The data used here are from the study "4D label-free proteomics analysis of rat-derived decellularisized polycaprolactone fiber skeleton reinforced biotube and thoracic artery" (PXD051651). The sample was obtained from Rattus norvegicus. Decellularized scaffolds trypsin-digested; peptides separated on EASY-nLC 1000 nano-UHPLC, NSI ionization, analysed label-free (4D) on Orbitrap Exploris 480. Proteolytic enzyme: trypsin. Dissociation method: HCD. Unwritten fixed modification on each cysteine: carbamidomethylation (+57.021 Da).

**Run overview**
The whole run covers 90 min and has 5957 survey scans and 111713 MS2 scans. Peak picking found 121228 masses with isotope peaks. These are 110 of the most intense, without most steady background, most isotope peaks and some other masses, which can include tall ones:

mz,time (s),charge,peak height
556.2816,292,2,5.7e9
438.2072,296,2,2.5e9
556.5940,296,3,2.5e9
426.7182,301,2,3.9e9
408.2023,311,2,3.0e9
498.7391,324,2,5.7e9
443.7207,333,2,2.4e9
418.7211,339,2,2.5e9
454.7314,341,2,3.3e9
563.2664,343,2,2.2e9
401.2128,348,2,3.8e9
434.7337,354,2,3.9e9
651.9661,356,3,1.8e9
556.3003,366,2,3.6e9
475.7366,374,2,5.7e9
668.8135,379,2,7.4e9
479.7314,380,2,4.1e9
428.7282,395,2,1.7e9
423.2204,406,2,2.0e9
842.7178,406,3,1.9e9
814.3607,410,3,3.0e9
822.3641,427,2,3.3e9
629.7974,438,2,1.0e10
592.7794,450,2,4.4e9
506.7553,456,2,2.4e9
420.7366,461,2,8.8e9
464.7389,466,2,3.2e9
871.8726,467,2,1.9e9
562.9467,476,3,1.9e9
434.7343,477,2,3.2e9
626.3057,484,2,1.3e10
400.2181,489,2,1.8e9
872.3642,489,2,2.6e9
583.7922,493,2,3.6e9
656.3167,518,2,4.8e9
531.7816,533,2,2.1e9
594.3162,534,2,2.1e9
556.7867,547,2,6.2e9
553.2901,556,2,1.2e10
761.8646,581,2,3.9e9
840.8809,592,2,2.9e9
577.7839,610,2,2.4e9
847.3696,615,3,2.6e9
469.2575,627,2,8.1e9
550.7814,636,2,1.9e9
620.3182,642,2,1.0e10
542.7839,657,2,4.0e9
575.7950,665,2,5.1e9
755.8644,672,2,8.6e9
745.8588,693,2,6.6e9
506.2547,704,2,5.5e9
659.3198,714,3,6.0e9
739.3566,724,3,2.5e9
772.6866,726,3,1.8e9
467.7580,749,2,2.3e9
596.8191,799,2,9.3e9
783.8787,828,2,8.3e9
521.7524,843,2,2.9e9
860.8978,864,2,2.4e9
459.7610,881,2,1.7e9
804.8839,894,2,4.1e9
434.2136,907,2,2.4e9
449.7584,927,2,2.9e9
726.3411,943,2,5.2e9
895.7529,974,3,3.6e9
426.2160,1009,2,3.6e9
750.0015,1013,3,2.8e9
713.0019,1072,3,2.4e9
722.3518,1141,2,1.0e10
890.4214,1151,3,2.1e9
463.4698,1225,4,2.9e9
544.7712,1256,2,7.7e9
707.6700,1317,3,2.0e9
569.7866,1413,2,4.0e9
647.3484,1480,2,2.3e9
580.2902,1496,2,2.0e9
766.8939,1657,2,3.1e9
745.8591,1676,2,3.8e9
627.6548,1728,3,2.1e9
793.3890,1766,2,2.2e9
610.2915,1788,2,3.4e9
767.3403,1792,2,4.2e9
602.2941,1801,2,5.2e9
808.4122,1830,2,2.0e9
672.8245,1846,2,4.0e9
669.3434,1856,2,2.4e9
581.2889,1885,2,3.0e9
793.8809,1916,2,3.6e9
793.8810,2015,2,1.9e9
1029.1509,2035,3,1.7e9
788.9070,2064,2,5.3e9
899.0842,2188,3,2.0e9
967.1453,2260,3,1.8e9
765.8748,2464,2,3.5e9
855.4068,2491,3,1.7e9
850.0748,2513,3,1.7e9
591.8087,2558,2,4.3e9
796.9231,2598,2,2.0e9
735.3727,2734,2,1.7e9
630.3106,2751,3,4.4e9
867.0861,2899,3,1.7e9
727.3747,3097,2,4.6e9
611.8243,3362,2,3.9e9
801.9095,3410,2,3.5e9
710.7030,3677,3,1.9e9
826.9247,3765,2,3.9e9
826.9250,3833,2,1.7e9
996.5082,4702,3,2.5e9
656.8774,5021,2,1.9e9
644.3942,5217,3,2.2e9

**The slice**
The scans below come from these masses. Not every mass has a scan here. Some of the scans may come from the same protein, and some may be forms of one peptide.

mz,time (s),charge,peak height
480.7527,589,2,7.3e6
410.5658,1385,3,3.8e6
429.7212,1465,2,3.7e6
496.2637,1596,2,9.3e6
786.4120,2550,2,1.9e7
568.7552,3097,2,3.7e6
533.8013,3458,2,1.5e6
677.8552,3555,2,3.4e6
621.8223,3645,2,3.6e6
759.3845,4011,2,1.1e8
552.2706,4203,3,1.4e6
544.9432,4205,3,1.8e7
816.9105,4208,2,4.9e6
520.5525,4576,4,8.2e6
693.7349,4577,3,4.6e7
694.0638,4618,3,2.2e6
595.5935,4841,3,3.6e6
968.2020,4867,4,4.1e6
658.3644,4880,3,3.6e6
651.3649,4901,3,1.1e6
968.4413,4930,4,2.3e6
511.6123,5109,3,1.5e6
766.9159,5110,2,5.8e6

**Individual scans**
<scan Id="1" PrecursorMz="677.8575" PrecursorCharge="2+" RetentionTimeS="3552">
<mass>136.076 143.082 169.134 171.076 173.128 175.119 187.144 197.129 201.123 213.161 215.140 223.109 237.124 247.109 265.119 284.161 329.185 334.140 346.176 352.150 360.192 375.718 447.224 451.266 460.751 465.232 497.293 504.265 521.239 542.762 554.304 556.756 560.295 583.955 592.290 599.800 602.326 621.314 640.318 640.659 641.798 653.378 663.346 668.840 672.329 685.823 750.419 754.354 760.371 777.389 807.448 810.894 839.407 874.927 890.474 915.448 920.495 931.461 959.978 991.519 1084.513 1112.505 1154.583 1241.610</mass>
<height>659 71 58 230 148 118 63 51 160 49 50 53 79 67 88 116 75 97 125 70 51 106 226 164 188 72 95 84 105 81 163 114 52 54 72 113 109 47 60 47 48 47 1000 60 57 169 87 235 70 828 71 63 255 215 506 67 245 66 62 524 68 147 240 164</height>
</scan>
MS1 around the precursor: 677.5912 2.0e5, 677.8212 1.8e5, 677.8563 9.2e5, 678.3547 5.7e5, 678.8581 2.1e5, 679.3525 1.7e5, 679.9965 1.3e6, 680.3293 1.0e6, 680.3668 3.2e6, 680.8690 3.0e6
Candidate: LSYTLNPDYIR - good, 90%
Fragment assignments: 136.076 Y immonium, 173.128 a2, 175.119 y1, 187.144 TL-CO internal, 197.129 TL-H2O internal, 201.123 b2, 215.140 TL internal, 237.124 YT-CO internal, 247.109 YT-H2O internal, 265.119 YT internal, 334.140 SYT-H2O internal, 346.176 b3-H2O, 352.150 SYT internal, 447.224 b4-H2O, 451.266 y3, 465.232 b4, 621.314 y10 2+, 663.346 y5, 777.389 y6, 890.474 y7, 991.519 y8, 1154.583 y9, 1241.610 y10

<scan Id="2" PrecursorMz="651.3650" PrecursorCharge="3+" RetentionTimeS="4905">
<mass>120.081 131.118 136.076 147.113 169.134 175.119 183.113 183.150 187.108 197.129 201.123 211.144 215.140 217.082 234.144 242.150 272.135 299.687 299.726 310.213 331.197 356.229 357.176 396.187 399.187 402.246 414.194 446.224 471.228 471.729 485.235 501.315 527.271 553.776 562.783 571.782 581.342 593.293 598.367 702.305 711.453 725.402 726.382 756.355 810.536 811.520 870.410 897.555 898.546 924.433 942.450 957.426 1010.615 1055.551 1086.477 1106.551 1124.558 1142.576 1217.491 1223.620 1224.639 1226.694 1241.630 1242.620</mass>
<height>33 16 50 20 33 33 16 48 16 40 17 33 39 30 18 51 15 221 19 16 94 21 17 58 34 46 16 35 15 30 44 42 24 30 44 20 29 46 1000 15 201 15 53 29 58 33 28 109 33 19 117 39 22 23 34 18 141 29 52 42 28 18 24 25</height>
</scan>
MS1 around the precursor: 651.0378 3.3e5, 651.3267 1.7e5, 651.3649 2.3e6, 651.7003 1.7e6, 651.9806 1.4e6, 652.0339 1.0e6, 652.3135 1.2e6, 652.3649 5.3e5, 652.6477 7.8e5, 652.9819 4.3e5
Candidate: IQN(+0.98)QLQTDLSVIPVINR - firm, 98%
Fragment assignments: 169.134 PV-CO internal, 175.119 y1, 183.113 LS-H2O internal, 183.150 IP-CO internal, 187.108 SV internal, 197.129 PV internal, 201.123 LS internal, 211.144 IP internal, 217.082 TD internal, 242.150 b2, 272.135 y2-NH3, 299.687 y5 2+, 310.213 VIP internal, 356.229 y6 2+, 357.176 b3, 402.246 y3, 485.235 b4, 501.315 y4, 581.342 y5-NH3, 598.367 y5, 711.453 y6, 726.382 b6, 897.555 y8, 924.433 b8-H2O, 942.450 b8, 1055.551 b9, 1124.558 b10-H2O, 1142.576 b10, 1223.620 b11-H2O, 1226.694 y11, 1241.630 b11

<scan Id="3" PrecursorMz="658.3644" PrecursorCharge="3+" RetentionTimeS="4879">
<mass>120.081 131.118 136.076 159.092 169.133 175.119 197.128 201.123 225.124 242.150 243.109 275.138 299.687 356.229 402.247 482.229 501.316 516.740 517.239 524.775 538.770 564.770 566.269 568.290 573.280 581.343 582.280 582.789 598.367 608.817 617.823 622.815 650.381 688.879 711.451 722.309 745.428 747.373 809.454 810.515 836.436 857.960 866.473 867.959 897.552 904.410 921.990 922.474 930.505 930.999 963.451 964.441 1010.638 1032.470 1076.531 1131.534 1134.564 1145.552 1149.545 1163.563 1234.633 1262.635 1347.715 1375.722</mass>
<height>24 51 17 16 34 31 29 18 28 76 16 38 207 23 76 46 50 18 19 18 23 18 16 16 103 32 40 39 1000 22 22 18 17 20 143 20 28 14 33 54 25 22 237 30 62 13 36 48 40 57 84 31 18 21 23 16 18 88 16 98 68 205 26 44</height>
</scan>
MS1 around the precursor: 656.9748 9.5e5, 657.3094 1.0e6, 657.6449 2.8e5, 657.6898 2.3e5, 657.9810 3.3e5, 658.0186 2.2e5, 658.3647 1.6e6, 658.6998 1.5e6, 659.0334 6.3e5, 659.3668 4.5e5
Against scan 2, this peptide measures about 21.00 Da heavier. The peaks in common include scan 2's y1, y3, y4, y5, y5 2+, y6, y6 2+ and y8. Shifted by that mass: scan 2's b8 to 963.451, b9 to 1076.531, b10 to 1163.563, b11 to 1262.635.
Candidate: IQNQLQTDLSVIPVINR plus a sodium ion in place of a proton (+21.982 Da), site not determined - good, 90%
Fragment assignments: 169.133 PV-CO internal, 175.119 y1, 197.128 PV internal, 201.123 LS internal, 225.124 b2-NH3, 242.150 b2, 243.109 QN internal, 299.687 y5 2+, 356.229 y6 2+, 402.247 y3, 501.316 y4, 581.343 y5-NH3, 598.367 y5, 688.879 y12 2+, 711.451 y6, 745.428 y13 2+, 809.454 y14 2+, 810.515 y7, 857.960 y15-NH3 2+, 866.473 y15 2+, 897.552 y8, 921.990 y16-NH3 2+, 930.505 y16 2+, 930.999 y16 2+ 13C, 963.451 b8, 1010.638 y9, 1076.531 b9, 1145.552 b10-H2O, 1163.563 b10, 1234.633 a11, 1262.635 b11, 1375.722 b12

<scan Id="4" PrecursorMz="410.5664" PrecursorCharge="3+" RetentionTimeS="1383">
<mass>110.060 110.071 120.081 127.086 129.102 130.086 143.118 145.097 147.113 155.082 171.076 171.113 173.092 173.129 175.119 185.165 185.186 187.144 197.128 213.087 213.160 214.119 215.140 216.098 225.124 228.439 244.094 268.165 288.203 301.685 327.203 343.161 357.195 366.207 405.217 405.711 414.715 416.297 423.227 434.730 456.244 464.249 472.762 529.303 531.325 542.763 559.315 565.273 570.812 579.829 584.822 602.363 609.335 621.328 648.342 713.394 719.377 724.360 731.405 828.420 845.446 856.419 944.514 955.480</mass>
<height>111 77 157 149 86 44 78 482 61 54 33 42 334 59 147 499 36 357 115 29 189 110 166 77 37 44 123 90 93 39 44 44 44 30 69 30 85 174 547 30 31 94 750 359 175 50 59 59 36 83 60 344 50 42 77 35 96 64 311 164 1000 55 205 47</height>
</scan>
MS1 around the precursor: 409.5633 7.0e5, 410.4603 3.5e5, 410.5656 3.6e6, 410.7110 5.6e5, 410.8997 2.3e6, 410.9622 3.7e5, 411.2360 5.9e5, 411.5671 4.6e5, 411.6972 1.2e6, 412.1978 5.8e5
Candidate: ATLVNEADKLR - firm, 99%
Fragment assignments: 145.097 a2, 155.082 b2-H2O, 173.092 b2, 175.119 y1, 185.165 LV-CO internal, 187.144 TL-CO internal, 197.128 TL-H2O internal, 213.160 LV internal, 214.119 VN internal, 215.140 TL internal, 216.098 NE-CO internal, 244.094 NE internal, 268.165 b3-H2O, 288.203 y2, 301.685 y5 2+, 327.203 LVN internal, 343.161 VNE internal, 366.207 y6 2+, 414.715 y7-NH3 2+, 416.297 y3, 423.227 y7 2+, 456.244 LVNE internal, 464.249 y8-NH3 2+, 472.762 y8 2+, 529.303 y9 2+, 531.325 y4, 579.829 y10 2+, 602.363 y5, 713.394 y6-H2O, 731.405 y6, 828.420 y7-NH3, 845.446 y7, 944.514 y8

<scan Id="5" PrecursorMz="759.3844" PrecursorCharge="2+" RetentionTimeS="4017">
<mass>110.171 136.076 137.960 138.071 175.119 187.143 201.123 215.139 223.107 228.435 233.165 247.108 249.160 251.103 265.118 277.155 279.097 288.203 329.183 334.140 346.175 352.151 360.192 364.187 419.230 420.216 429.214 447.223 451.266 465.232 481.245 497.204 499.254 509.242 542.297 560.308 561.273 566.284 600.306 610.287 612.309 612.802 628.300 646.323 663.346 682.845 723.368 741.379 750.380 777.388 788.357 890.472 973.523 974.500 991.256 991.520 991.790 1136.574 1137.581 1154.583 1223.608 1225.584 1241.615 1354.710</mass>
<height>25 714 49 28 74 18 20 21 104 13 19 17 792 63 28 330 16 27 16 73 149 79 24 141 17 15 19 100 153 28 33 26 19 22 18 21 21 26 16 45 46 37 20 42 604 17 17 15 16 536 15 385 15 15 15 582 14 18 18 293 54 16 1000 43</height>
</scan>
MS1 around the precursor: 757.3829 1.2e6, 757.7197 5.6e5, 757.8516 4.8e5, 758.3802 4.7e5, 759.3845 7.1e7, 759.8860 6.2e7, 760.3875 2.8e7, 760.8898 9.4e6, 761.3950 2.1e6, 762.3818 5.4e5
Against scan 1, this peptide measures about 163.05 Da heavier. The peaks in common include scan 1's y1, y3, y5, y6, y7, y8, y9 and y10. Moved by the same mass: scan 1's b2 to 364.187 (b3 here), b4 to 628.300 (b5 here).
Candidate: YLSYTLNPDYIR - firm, 99%
Fragment assignments: 136.076 Y immonium, 175.119 y1, 187.143 TL-CO internal, 201.123 LS internal, 215.139 TL internal, 223.107 SY-CO internal, 247.108 YT-H2O internal, 249.160 a2, 251.103 SY internal, 265.118 YT internal, 277.155 b2, 279.097 DY internal, 288.203 y2, 329.183 TLN internal, 334.140 SYT-H2O internal, 346.175 b3-H2O, 352.151 SYT internal, 364.187 b3, 451.266 y3, 465.232 LSYT internal, 509.242 b4-H2O, 600.306 a5, 610.287 b5-H2O, 612.309 y10-H2O 2+, 612.802 y10-NH3 2+, 628.300 b5, 646.323 y5-NH3, 663.346 y5, 723.368 b6-H2O, 741.379 b6, 750.380 precursor-H2O 2+, 777.388 y6, 890.472 y7, 974.500 y8-NH3, 991.520 y8, 1136.574 y9-H2O, 1137.581 y9-H2O 13C, 1154.583 y9, 1223.608 y10-H2O, 1241.615 y10, 1354.710 y11

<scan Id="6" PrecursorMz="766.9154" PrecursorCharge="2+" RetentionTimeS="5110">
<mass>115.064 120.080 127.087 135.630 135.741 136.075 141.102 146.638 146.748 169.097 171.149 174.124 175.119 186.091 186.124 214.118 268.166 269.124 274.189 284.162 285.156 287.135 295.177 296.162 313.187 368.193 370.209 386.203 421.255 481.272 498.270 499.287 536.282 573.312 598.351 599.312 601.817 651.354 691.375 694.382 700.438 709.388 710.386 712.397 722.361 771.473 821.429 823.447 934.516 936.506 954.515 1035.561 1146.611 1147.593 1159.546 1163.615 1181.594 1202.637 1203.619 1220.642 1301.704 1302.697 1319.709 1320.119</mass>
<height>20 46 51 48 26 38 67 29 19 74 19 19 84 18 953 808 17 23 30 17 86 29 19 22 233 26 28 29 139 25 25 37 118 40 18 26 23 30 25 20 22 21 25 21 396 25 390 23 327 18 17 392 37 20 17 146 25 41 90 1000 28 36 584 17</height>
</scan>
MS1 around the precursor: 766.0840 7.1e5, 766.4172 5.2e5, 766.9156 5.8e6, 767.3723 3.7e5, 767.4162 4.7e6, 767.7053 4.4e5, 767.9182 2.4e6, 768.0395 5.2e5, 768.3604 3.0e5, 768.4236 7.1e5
Candidate: NVVGQTLVWDFVR - firm, 99%
Fragment assignments: 120.080 F immonium, 175.119 y1, 186.124 a2, 214.118 b2, 269.124 GQT-H2O internal, 274.189 y2, 285.156 VGQ internal, 287.135 GQT internal, 295.177 b3-H2O, 296.162 b3-NH3, 313.187 b3, 370.209 b4, 386.203 VGQT internal, 421.255 y3, 498.270 b5, 536.282 y4, 573.312 y9-H2O 2+, 599.312 b6, 601.817 y10-H2O 2+, 651.354 y11-H2O 2+, 694.382 b7-H2O, 712.397 b7, 722.361 y5, 821.429 y6, 934.516 y7, 1035.561 y8, 1163.615 y9, 1202.637 y10-H2O, 1203.619 y10-NH3, 1220.642 y10, 1301.704 y11-H2O, 1302.697 y11-H2O 13C, 1319.709 y11

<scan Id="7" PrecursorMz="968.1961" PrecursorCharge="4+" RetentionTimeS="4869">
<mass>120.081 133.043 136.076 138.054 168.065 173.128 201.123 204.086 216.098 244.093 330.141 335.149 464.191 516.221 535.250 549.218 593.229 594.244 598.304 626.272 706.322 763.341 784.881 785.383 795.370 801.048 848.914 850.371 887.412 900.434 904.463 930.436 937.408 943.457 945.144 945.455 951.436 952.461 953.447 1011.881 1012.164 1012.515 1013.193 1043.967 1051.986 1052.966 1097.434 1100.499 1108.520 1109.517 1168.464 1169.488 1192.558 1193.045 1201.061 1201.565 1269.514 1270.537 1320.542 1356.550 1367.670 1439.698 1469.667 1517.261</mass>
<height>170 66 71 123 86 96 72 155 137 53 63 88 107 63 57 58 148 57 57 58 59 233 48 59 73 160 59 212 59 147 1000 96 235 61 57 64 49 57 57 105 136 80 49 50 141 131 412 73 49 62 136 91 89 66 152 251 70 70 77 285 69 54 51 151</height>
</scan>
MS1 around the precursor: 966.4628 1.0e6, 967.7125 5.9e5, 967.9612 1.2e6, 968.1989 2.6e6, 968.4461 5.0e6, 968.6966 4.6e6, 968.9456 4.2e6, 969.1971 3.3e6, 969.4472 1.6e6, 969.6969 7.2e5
Candidate: TNNWLDRPPTLMEQYNEINAISTACSSGLEECR - firm, 99%
Fragment assignments: 133.043 C(cam) immonium, 136.076 Y immonium, 173.128 IS-CO internal, 201.123 IS internal, 216.098 b2, 244.093 NE internal, 330.141 b3, 335.149 y2, 464.191 y3, 516.221 b4, 549.218 y9 2+, 593.229 y4, 598.304 b10 2+, 706.322 y5, 763.341 y6, 784.881 b13 2+, 785.383 b13 2+ 13C, 848.914 b14 2+, 850.371 y7, 900.434 b7, 930.436 b15 2+, 937.408 y8, 1051.986 b17 2+, 1097.434 y9, 1108.520 b18 2+, 1168.464 y10, 1192.558 b20-NH3 2+, 1201.061 b20 2+, 1201.565 b20 2+ 13C, 1269.514 y11, 1356.550 y12, 1439.698 b12

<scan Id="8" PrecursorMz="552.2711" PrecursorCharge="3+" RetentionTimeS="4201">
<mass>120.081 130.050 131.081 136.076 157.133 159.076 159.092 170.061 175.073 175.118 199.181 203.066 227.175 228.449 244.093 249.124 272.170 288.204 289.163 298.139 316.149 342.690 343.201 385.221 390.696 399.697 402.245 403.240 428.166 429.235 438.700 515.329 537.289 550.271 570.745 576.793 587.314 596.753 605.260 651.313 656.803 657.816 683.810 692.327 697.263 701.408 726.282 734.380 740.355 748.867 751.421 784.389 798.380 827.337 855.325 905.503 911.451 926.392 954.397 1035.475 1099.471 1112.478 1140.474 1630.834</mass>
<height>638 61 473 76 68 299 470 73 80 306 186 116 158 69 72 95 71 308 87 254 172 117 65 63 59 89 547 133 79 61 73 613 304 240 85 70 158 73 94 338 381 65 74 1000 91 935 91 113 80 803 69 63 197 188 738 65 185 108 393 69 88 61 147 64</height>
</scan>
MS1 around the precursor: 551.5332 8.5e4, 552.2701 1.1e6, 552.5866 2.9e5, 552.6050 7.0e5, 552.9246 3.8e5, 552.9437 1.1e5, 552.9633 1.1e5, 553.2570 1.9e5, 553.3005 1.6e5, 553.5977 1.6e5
Candidate: SALACSNEVWILNR with a sodium ion in place of a proton (+21.982 Da); the site is not settled - good, 90%
Fragment assignments: 131.081 a2, 159.076 b2, 159.092 W immonium, 175.118 y1, 199.181 IL-CO internal, 227.175 IL internal, 289.163 y2, 342.690 y5-NH3 2+, 343.201 b4, 385.221 y3-NH3, 402.245 y3, 515.329 y4, 576.793 y9 2+, 656.803 y10 2+, 683.810 y11-NH3 2+, 692.327 y11 2+, 701.408 y5, 740.355 y12-NH3 2+, 748.867 y12 2+, 784.389 y13 2+, 827.337 a8, 855.325 b8, 954.397 b9, 1112.478 a10, 1140.474 b10

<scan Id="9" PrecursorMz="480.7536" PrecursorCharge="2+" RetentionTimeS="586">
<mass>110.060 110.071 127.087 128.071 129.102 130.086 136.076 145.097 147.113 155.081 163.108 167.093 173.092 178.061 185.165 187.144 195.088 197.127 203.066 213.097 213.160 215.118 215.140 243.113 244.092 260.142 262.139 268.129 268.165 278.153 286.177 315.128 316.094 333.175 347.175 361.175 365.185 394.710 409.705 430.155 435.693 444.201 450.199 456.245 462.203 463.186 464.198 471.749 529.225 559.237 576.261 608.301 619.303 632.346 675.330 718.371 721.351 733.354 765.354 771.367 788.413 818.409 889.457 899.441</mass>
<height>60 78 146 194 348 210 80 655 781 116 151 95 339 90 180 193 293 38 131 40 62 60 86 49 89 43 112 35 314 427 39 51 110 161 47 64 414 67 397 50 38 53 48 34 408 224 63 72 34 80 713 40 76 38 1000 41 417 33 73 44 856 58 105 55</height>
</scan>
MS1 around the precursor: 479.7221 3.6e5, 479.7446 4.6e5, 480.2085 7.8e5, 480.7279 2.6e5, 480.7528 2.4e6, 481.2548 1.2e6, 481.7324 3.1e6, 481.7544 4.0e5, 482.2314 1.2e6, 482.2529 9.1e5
Compared with scan 4, the neutral mass is about 269.18 Da lighter. The peaks in common include scan 4's b2. Shifted by that mass: that scan's y3 to 147.113 (y1 here), y4 to 262.139 (y2 here), y5 to 333.175 (y3 here), y7 to 576.261 (y5 here), y8 to 675.330 (y6 here).
Candidate: ATLVNEADK - firm, 99%
Fragment assignments: 129.102 y1-H2O, 130.086 y1-NH3, 145.097 a2, 147.113 y1, 155.081 b2-H2O, 173.092 b2, 185.165 LV-CO internal, 187.144 TL-CO internal, 197.127 TL-H2O internal, 213.160 LV internal, 215.140 TL internal, 244.092 NE internal, 262.139 y2, 268.165 b3-H2O, 286.177 b3, 315.128 NEA internal, 333.175 y3, 394.710 y7 2+, 430.155 NEAD internal, 456.245 LVNE internal, 471.749 precursor-H2O 2+, 559.237 y5-NH3, 576.261 y5, 675.330 y6, 788.413 y7, 889.457 y8

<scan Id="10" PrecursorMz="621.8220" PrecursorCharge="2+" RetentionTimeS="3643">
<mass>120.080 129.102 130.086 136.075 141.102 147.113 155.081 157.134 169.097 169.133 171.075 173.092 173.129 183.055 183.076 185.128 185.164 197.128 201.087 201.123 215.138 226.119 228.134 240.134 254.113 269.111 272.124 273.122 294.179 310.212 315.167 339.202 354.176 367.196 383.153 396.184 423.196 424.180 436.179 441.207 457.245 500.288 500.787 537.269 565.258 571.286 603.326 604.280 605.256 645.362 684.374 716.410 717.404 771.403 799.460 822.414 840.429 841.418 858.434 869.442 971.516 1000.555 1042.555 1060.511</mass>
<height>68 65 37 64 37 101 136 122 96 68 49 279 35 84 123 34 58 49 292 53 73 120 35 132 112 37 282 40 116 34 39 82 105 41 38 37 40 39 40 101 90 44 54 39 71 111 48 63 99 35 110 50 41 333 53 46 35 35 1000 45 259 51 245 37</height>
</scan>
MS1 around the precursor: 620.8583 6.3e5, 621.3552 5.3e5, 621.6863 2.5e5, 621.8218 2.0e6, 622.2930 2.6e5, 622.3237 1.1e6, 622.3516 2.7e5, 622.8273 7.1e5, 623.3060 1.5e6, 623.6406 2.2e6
Candidate: EAALSSLNYFK - firm, 99%
Fragment assignments: 120.080 F immonium, 129.102 y1-H2O, 130.086 y1-NH3, 136.075 Y immonium, 147.113 y1, 157.134 AL-CO internal, 173.092 a2, 173.129 LS-CO internal, 183.076 b2-H2O, 185.128 AL internal, 201.087 b2, 201.123 LS internal, 228.134 LN internal, 254.113 b3-H2O, 272.124 b3, 294.179 y2, 315.167 SLN internal, 367.196 b4-H2O, 457.245 y3, 571.286 y4, 684.374 y5, 771.403 y6, 840.429 y7-H2O, 858.434 y7, 971.516 y8, 1042.555 y9

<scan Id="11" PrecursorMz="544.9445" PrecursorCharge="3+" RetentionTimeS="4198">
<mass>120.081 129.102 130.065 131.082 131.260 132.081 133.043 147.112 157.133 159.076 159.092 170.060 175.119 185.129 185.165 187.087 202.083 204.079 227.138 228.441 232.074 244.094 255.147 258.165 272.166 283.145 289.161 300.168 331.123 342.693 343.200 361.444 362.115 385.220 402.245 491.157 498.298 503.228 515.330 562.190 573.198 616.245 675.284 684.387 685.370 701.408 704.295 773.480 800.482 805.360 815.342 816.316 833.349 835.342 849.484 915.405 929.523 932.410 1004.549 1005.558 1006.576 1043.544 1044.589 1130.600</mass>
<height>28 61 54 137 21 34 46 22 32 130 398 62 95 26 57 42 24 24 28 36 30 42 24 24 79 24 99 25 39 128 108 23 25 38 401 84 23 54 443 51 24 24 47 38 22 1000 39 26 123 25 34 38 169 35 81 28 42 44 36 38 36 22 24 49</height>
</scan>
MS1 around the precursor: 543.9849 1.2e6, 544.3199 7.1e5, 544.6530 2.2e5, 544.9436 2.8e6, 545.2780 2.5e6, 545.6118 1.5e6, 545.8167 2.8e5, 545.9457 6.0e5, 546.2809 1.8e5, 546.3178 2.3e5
Compared with scan 8, the neutral mass is about 21.98 Da lighter. The peaks in common include scan 8's b2, b4, y1, y2, y3, y4 and y5. Moved by the same mass: that scan's b8 to 833.349, b9 to 932.410.
Candidate: SALACSNEVWILNR - firm, 99%
Fragment assignments: 131.082 a2, 133.043 C(cam) immonium, 157.133 AL-CO internal, 159.076 b2, 159.092 W immonium, 175.119 y1, 185.129 AL internal, 202.083 SN internal, 204.079 AC-CO internal, 232.074 AC internal, 244.094 NE internal, 258.165 y4 2+, 289.161 y2, 300.168 WI internal, 331.123 SNE internal, 342.693 y5-NH3 2+, 343.200 b4, 362.115 CSN internal, 385.220 y3-NH3, 402.245 y3, 491.157 CSNE internal, 498.298 y4-NH3, 503.228 b5, 515.330 y4, 684.387 y5-NH3, 701.408 y5, 704.295 b7, 800.482 y6, 815.342 b8-H2O, 816.316 b8-NH3, 833.349 b8, 915.405 b9-NH3, 929.523 y7, 932.410 b9, 1043.544 y8, 1130.600 y9

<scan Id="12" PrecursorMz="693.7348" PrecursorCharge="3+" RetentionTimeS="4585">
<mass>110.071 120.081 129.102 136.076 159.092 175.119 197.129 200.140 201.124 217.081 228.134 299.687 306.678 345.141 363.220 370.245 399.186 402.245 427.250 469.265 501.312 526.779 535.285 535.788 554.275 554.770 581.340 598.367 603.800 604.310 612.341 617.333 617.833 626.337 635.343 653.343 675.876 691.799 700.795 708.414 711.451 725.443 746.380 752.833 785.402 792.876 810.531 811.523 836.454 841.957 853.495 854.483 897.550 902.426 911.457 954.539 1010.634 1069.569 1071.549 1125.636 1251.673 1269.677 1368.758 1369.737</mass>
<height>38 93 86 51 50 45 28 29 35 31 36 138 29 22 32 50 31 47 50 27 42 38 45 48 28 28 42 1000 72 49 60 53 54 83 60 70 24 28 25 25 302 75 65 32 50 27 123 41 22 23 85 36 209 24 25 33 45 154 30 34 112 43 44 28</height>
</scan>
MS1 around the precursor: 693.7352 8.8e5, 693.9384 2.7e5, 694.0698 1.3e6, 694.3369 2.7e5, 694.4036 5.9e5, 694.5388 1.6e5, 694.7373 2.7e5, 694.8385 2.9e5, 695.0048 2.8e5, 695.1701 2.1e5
Against scan 3, this peptide measures about 106.11 Da heavier. The peaks in common include that scan's y1, y3, y4, y5, y5 2+, y6, y8 and y9. Shifted by that mass: that scan's b8 to 1069.569 (b9 here), b10 to 1269.677 (b11 here), b11 to 1368.758 (b12 here).
Candidate: KIQNQLQTDLSVIPVINR - firm, 99%
Fragment assignments: 175.119 y1, 197.129 PV internal, 200.140 IN-CO internal, 201.124 LS internal, 217.081 TD internal, 228.134 IN internal, 299.687 y5 2+, 306.678 b5 2+, 345.141 QTD internal, 363.220 b6 2+, 370.245 b3, 402.245 y3, 427.250 b7 2+, 469.265 b8-NH3 2+, 501.312 y4, 526.779 b9-NH3 2+, 535.285 b9 2+, 535.788 b9 2+ 13C, 581.340 y5-NH3, 598.367 y5, 612.341 b5, 626.337 b11-H2O 2+, 635.343 b11 2+, 675.876 b12-H2O 2+, 711.451 y6, 836.454 b7-NH3, 853.495 b7, 897.550 y8, 954.539 b8, 1010.634 y9, 1069.569 b9, 1251.673 b11-H2O, 1269.677 b11, 1368.758 b12

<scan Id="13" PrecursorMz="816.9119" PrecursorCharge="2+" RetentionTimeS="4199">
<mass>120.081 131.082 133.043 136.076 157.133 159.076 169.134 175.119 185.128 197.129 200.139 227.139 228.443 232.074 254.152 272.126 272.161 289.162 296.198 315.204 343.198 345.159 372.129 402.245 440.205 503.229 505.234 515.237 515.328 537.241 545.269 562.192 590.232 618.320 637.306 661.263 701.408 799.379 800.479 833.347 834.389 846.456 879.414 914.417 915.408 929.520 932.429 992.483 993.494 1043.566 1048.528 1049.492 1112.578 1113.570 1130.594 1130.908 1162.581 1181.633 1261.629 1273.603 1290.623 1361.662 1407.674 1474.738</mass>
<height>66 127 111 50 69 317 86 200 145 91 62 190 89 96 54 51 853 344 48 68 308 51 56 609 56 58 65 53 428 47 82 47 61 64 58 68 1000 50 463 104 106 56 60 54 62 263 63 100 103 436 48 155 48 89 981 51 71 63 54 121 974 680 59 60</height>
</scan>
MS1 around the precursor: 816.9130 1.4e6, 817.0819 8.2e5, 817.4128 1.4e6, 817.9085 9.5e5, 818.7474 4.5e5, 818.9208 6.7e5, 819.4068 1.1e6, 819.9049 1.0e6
Same neutral mass as scan 11, at another charge and at about the same time. Recurring here: that scan's y2, y3, y4, y5, y6, y7, y8 and y9.
Candidate: SALACSNEVWILNR - firm, 99%
Fragment assignments: 131.082 a2, 133.043 C(cam) immonium, 157.133 AL-CO internal, 159.076 b2, 175.119 y1, 185.128 AL internal, 232.074 AC internal, 254.152 b3-H2O, 272.161 b3, 289.162 y2, 315.204 a4, 343.198 b4, 345.159 LAC internal, 402.245 y3, 503.229 b5, 515.328 y4, 637.306 y10-NH3 2+, 701.408 y5, 800.479 y6, 833.347 b8, 929.520 y7, 1043.566 y8, 1112.578 y9-H2O, 1113.570 y9-NH3, 1130.594 y9, 1273.603 y10-NH3, 1290.623 y10, 1361.662 y11, 1474.738 y12

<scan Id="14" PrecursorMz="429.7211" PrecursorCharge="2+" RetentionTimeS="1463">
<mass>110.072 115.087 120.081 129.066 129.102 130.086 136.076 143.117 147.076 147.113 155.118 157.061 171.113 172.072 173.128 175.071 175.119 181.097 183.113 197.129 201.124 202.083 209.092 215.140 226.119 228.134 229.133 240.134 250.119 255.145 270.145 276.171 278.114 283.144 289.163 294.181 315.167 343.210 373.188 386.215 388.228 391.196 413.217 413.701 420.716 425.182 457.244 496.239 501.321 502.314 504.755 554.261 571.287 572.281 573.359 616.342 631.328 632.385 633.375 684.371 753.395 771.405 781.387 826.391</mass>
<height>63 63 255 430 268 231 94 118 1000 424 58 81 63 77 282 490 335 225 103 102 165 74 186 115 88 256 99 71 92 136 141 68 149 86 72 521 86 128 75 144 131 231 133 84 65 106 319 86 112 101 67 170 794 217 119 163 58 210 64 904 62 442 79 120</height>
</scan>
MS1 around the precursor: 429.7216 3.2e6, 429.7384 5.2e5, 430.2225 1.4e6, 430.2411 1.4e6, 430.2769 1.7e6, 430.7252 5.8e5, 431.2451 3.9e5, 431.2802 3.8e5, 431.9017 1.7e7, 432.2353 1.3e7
Against scan 10, this peptide measures about 384.20 Da lighter. The peaks in common include that scan's y1, y2, y3, y4, y5 and y6.
Candidate: SSLNYFK - firm, 99%
Fragment assignments: 120.081 F immonium, 129.102 y1-H2O, 130.086 y1-NH3, 136.076 Y immonium, 147.076 a2, 147.113 y1, 157.061 b2-H2O, 173.128 SL-CO internal, 175.071 b2, 183.113 SL-H2O internal, 201.124 SL internal, 228.134 LN internal, 250.119 NY-CO internal, 270.145 b3-H2O, 276.171 y2-H2O, 278.114 NY internal, 294.181 y2, 315.167 SLN internal, 391.196 LNY internal, 420.716 precursor-H2O 2+, 425.182 NYF internal, 457.244 y3, 554.261 y4-NH3, 571.287 y4, 684.371 y5, 753.395 y6-H2O, 771.405 y6

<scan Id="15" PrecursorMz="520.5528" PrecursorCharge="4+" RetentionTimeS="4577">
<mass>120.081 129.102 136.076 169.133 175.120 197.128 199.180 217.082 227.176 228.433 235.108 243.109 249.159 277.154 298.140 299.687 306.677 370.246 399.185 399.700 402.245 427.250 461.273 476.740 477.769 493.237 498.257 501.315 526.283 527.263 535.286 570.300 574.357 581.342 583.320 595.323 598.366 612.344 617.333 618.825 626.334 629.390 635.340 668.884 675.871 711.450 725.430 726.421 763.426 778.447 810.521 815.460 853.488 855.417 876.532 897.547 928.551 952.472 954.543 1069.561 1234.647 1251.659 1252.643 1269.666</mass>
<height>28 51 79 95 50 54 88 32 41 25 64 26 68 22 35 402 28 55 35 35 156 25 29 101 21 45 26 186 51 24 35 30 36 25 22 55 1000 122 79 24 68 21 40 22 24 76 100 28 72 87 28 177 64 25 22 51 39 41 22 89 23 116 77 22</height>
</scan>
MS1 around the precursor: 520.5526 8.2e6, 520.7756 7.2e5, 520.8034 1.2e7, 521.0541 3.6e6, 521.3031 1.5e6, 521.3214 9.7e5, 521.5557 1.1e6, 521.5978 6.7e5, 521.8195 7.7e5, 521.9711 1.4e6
Same neutral mass as scan 12, in a different charge state and at about the same time. Recurring here: scan 12's b11 2+, y1, y3, y4, y5, y5 2+, y6 and y8.
Candidate: KIQNQLQTDLSVIPVINR - firm, 99%
Fragment assignments: 169.133 PV-CO internal, 175.120 y1, 197.128 PV internal, 217.082 TD internal, 243.109 QN internal, 299.687 y5 2+, 306.677 b5 2+, 370.246 b3, 402.245 y3, 427.250 b7 2+, 477.769 b8 2+, 501.315 y4, 526.283 b9-H2O 2+, 535.286 b9 2+, 581.342 y5-NH3, 583.320 b10-NH3 2+, 595.323 b5-NH3, 598.366 y5, 612.344 b5, 626.334 b11-H2O 2+, 635.340 b11 2+, 668.884 y12-H2O 2+, 675.871 b12-H2O 2+, 711.450 y6, 725.430 b6, 810.521 y7, 853.488 b7, 897.547 y8, 954.543 b8, 1069.561 b9, 1251.659 b11-H2O, 1252.643 b11-NH3, 1269.666 b11

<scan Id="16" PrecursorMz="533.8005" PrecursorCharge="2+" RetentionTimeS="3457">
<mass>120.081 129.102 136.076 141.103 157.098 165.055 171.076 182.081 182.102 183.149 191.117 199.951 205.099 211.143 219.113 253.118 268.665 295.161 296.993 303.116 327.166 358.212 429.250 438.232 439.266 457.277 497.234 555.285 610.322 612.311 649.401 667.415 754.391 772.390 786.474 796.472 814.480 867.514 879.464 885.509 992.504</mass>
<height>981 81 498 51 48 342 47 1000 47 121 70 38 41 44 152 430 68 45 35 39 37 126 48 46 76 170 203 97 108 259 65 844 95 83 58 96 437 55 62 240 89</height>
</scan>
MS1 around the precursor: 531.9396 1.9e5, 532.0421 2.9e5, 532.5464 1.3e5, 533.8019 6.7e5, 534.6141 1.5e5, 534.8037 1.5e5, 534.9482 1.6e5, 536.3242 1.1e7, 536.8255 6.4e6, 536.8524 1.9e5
Candidate: KQVTPLFAY - firm, 98%
Fragment assignments: 120.081 F immonium, 136.076 Y immonium, 182.081 y1, 183.149 PL-CO internal, 191.117 FA-CO internal, 211.143 PL internal, 219.113 FA internal, 253.118 y2, 268.665 b5-H2O 2+, 358.212 PLF internal, 429.250 PLFA internal, 439.266 b4-H2O, 457.277 b4, 610.322 y5, 649.401 b6-H2O, 667.415 b6, 796.472 b7-H2O, 814.480 b7, 867.514 b8-H2O, 885.509 b8

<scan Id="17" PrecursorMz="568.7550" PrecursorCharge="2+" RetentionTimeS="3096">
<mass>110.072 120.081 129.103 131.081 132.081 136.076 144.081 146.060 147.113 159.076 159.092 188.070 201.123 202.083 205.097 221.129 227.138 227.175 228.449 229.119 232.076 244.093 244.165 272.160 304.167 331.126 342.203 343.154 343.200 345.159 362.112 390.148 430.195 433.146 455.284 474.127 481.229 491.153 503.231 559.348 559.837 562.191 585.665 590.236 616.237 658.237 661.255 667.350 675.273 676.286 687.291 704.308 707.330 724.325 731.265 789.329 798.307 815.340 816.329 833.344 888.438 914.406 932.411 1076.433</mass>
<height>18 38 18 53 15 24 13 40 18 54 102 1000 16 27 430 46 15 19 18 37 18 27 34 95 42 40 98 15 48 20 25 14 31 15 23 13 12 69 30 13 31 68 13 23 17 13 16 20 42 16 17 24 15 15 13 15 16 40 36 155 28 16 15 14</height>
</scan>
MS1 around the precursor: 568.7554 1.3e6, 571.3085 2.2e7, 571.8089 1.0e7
Relative to scan 13, this peptide measures about 496.31 Da lighter. The peaks in common include that scan's b2, b3, b4, b5 and b8. Moved by the same mass: scan 13's y5 to 205.097 (y1 here), y6 to 304.167 (y2 here).
Candidate: SALACSNEVW - firm, 99%
Fragment assignments: 131.081 a2, 159.076 b2, 159.092 W immonium, 205.097 y1, 244.165 a3, 272.160 b3, 304.167 y2, 331.126 SNE internal, 343.200 b4, 345.159 LAC internal, 362.112 CSN internal, 430.195 SNEV internal, 491.153 CSNE internal, 503.231 b5, 704.308 b7, 815.340 b8-H2O, 816.329 b8-NH3, 833.344 b8, 914.406 b9-H2O, 932.411 b9

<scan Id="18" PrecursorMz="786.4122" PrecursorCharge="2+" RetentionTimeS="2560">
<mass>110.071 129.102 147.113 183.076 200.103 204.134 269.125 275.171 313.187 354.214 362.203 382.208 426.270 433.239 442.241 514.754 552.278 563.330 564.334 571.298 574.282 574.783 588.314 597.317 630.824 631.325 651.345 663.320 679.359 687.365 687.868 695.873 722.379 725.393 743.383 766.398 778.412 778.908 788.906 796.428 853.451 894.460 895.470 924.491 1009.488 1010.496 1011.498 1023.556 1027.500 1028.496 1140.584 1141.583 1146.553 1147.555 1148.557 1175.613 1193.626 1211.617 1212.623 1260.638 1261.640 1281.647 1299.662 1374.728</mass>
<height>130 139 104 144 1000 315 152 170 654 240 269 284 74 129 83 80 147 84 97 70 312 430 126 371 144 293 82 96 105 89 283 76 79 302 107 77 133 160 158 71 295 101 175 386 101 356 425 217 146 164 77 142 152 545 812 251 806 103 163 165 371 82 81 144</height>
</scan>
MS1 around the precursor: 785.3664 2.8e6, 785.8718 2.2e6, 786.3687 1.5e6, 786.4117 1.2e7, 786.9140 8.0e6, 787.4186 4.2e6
Candidate: AQIIHDSFNLASAGK - firm, 99%
Fragment assignments: 110.071 H immonium, 129.102 y1-H2O, 147.113 y1, 183.076 b2-NH3, 200.103 b2, 204.134 y2, 275.171 y3, 313.187 b3, 362.203 y4, 426.270 b4, 433.239 y5, 563.330 b5, 894.460 y9, 1009.488 y10, 1146.553 y11

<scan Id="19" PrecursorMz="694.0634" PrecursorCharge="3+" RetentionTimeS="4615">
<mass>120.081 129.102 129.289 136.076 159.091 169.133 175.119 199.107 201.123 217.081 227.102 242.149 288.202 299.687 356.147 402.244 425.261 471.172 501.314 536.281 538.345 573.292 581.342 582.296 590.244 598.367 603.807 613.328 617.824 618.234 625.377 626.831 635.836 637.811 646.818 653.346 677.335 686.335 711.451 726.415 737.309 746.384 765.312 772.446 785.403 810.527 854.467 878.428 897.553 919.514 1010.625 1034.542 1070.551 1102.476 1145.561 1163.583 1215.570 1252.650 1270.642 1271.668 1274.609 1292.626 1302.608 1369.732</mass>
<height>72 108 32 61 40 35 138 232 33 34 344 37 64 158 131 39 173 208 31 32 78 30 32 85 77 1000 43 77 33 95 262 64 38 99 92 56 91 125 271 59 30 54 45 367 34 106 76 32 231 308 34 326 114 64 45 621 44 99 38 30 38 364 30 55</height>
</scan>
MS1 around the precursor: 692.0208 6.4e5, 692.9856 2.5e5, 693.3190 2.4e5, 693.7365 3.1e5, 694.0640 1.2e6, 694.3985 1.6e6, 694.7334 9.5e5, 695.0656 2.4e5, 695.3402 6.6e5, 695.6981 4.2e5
Against scan 12, this peptide measures about 0.99 Da heavier. Shared peaks include scan 12's y1, y3, y4, y5, y5 2+, y6, y8 and y9. Moved by the same mass, divided by the ion's charge: that scan's b5 to 613.328, b7 to 854.467, b9 to 1070.551, b11 2+ to 635.836, b12 to 1369.732.
Candidate: KIQN(+0.98)QLQTDLSVIPVINR - fair, 80%; alternatively KIQNQ(+0.98)LQTDLSVIPVINR - speculative, 10%; alternatively KIQ(+0.98)NQLQTDLSVIPVINR - speculative, 5%
The fragments leave the site open.
Fragment assignments, taking the likeliest candidate: 175.119 y1, 299.687 y5 2+, 402.244 y3, 501.314 y4, 581.342 y5-NH3, 598.367 y5, 613.328 b5, 626.831 b11-H2O 2+, 635.836 b11 2+, 711.451 y6, 726.415 b6, 810.527 y7, 854.467 b7, 897.553 y8, 1010.625 y9, 1070.551 b9, 1252.650 b11-H2O, 1369.732 b12

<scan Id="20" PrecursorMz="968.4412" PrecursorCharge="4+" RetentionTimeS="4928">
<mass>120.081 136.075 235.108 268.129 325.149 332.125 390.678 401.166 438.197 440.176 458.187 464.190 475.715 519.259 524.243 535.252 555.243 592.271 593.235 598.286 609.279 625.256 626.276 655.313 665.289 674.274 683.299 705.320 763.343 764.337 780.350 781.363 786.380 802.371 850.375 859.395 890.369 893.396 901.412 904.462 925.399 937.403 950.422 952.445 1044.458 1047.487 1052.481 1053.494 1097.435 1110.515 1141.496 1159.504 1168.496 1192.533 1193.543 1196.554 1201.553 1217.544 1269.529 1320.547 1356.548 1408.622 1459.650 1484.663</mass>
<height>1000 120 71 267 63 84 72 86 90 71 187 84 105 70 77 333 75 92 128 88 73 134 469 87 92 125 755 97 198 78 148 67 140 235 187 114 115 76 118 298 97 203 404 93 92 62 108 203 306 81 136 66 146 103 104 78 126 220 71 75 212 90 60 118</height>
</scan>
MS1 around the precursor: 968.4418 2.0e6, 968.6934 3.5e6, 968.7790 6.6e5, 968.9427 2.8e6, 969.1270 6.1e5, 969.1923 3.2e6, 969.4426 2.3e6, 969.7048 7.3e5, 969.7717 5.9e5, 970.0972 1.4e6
Candidate: TN(+0.98)NWLDRPPTLMEQYNEINAISTACSSGLEECR - tentative, 50%; alternatively TNN(+0.98)WLDRPPTLMEQYNEINAISTACSSGLEECR - speculative, 35%
The fragments leave the site open.
Fragment assignments, taking the likeliest candidate: 136.075 Y immonium, 464.190 y3, 593.235 y4, 763.343 y6, 850.375 y7, 901.412 b7, 937.403 y8, 1052.481 b17 2+, 1097.435 y9, 1192.533 b20-H2O 2+, 1196.554 b10, 1201.553 b20 2+, 1269.529 y11, 1356.548 y12

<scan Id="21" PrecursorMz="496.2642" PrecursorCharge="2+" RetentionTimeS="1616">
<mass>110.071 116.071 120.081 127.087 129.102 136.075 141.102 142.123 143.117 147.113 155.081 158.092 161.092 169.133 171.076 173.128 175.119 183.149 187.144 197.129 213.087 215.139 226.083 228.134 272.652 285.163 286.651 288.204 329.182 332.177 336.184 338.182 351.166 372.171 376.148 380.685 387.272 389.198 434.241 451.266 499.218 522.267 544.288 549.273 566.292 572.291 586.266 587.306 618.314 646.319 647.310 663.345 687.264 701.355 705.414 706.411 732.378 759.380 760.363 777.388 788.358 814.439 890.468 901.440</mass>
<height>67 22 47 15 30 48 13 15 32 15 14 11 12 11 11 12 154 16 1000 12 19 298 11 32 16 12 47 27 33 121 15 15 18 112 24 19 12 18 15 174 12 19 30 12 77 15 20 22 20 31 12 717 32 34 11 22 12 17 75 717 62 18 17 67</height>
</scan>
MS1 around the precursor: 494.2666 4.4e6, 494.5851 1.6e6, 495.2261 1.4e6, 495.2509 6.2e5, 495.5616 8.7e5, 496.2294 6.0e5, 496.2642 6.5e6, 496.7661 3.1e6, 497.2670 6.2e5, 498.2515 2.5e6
Relative to scan 1, this peptide measures about 363.19 Da lighter. Shared peaks include that scan's y1, y3, y5, y6 and y7.
Candidate: TLNPDYIR - firm, 99%
Fragment assignments: 136.075 Y immonium, 158.092 y1-NH3, 175.119 y1, 187.144 a2, 197.129 b2-H2O, 213.087 PD internal, 215.139 b2, 228.134 LN internal, 288.204 y2, 329.182 b3, 332.177 y5 2+, 376.148 PDY internal, 380.685 y6-NH3 2+, 389.198 y6 2+, 434.241 y3-NH3, 451.266 y3, 566.292 y4, 646.319 y5-NH3, 663.345 y5, 759.380 y6-H2O, 760.363 y6-NH3, 777.388 y6, 890.468 y7

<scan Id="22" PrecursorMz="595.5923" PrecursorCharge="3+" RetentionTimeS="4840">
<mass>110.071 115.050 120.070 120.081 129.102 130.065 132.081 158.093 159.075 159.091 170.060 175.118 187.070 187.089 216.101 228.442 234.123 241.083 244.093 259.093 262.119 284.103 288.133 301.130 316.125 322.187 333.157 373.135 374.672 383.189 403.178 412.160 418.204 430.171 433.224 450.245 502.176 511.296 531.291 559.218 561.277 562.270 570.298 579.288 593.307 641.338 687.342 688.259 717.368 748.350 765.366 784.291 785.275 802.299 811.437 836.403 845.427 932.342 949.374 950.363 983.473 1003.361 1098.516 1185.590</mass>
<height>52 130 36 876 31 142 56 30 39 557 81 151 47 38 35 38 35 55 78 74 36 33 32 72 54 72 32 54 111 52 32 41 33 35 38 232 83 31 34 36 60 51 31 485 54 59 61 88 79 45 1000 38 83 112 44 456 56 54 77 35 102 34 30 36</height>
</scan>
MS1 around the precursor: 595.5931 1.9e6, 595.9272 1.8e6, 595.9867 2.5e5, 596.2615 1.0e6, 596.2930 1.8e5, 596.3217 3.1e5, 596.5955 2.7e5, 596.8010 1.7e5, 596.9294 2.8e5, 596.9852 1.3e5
Candidate: GGEEEWNFAWEQFR - firm, 99%
Fragment assignments: 115.050 b2, 120.081 F immonium, 158.093 y1-NH3, 159.075 GE-CO internal, 159.091 W immonium, 175.118 y1, 187.070 GE internal, 216.101 a3, 234.123 NF-CO internal, 241.083 EE-H2O internal, 244.093 b3, 259.093 EE internal, 262.119 NF internal, 301.130 WN internal, 322.187 y2, 333.157 NFA internal, 373.135 b4, 374.672 y5-NH3 2+, 383.189 y5 2+, 412.160 EWN-H2O internal, 430.171 EWN internal, 450.245 y3, 502.176 b5, 559.218 EEWN internal, 561.277 y4-H2O, 579.288 y4, 688.259 b6, 765.366 y5, 784.291 b7-H2O, 785.275 b7-NH3, 802.299 b7, 836.403 y6, 932.342 b8-NH3, 949.374 b8, 983.473 y7

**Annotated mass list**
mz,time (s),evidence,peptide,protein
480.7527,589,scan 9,ATLVNEADK,Anpep
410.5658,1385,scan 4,ATLVNEADKLR,Anpep
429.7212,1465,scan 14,SSLNYFK,Anpep
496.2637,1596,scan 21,TLNPDYIR,Anpep
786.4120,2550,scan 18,AQIIHDSFNLASAGK,Anpep
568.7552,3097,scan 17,SALACSNEVW,Anpep
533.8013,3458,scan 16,KQVTPLFAY,Anpep
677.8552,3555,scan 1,LSYTLNPDYIR,Anpep
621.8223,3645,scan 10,EAALSSLNYFK,Anpep
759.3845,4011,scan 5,YLSYTLNPDYIR,Anpep
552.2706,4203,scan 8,"SALACSNEVWILNR plus a sodium ion in place of a proton (+21.982 Da), site not determined",Anpep
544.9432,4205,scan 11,SALACSNEVWILNR,Anpep
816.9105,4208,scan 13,SALACSNEVWILNR,Anpep
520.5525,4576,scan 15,KIQNQLQTDLSVIPVINR,Anpep
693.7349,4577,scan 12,KIQNQLQTDLSVIPVINR,Anpep
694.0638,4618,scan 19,KIQN(+0.98)QLQTDLSVIPVINR (site uncertain),Anpep
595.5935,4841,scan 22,GGEEEWNFAWEQFR,Anpep
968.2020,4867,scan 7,TNNWLDRPPTLMEQYNEINAISTACSSGLEECR,Anpep
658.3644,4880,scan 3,"IQNQLQTDLSVIPVINR and a sodium ion in place of a proton (+21.982 Da), position not fixed by the fragments",Anpep
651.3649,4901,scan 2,IQN(+0.98)QLQTDLSVIPVINR,Anpep
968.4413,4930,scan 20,TN(+0.98)NWLDRPPTLMEQYNEINAISTACSSGLEECR (site uncertain),Anpep
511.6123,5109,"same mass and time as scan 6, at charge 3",NVVGQTLVWDFVR,Anpep
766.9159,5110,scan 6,NVVGQTLVWDFVR,Anpep

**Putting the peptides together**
- Scans 1, 2, 3, 4, 5, 6, 7, 8, 9, 10, 11, 12, 13, 14, 15, 16, 17, 18, 19, 20, 21 and 22: 16 peptides of Aminopeptidase N (Anpep, P15684). These scans cover residues 640-672, 695-705, 723-731, 736-768, 803-816, 818-854 and 868-880 of its 965 residues.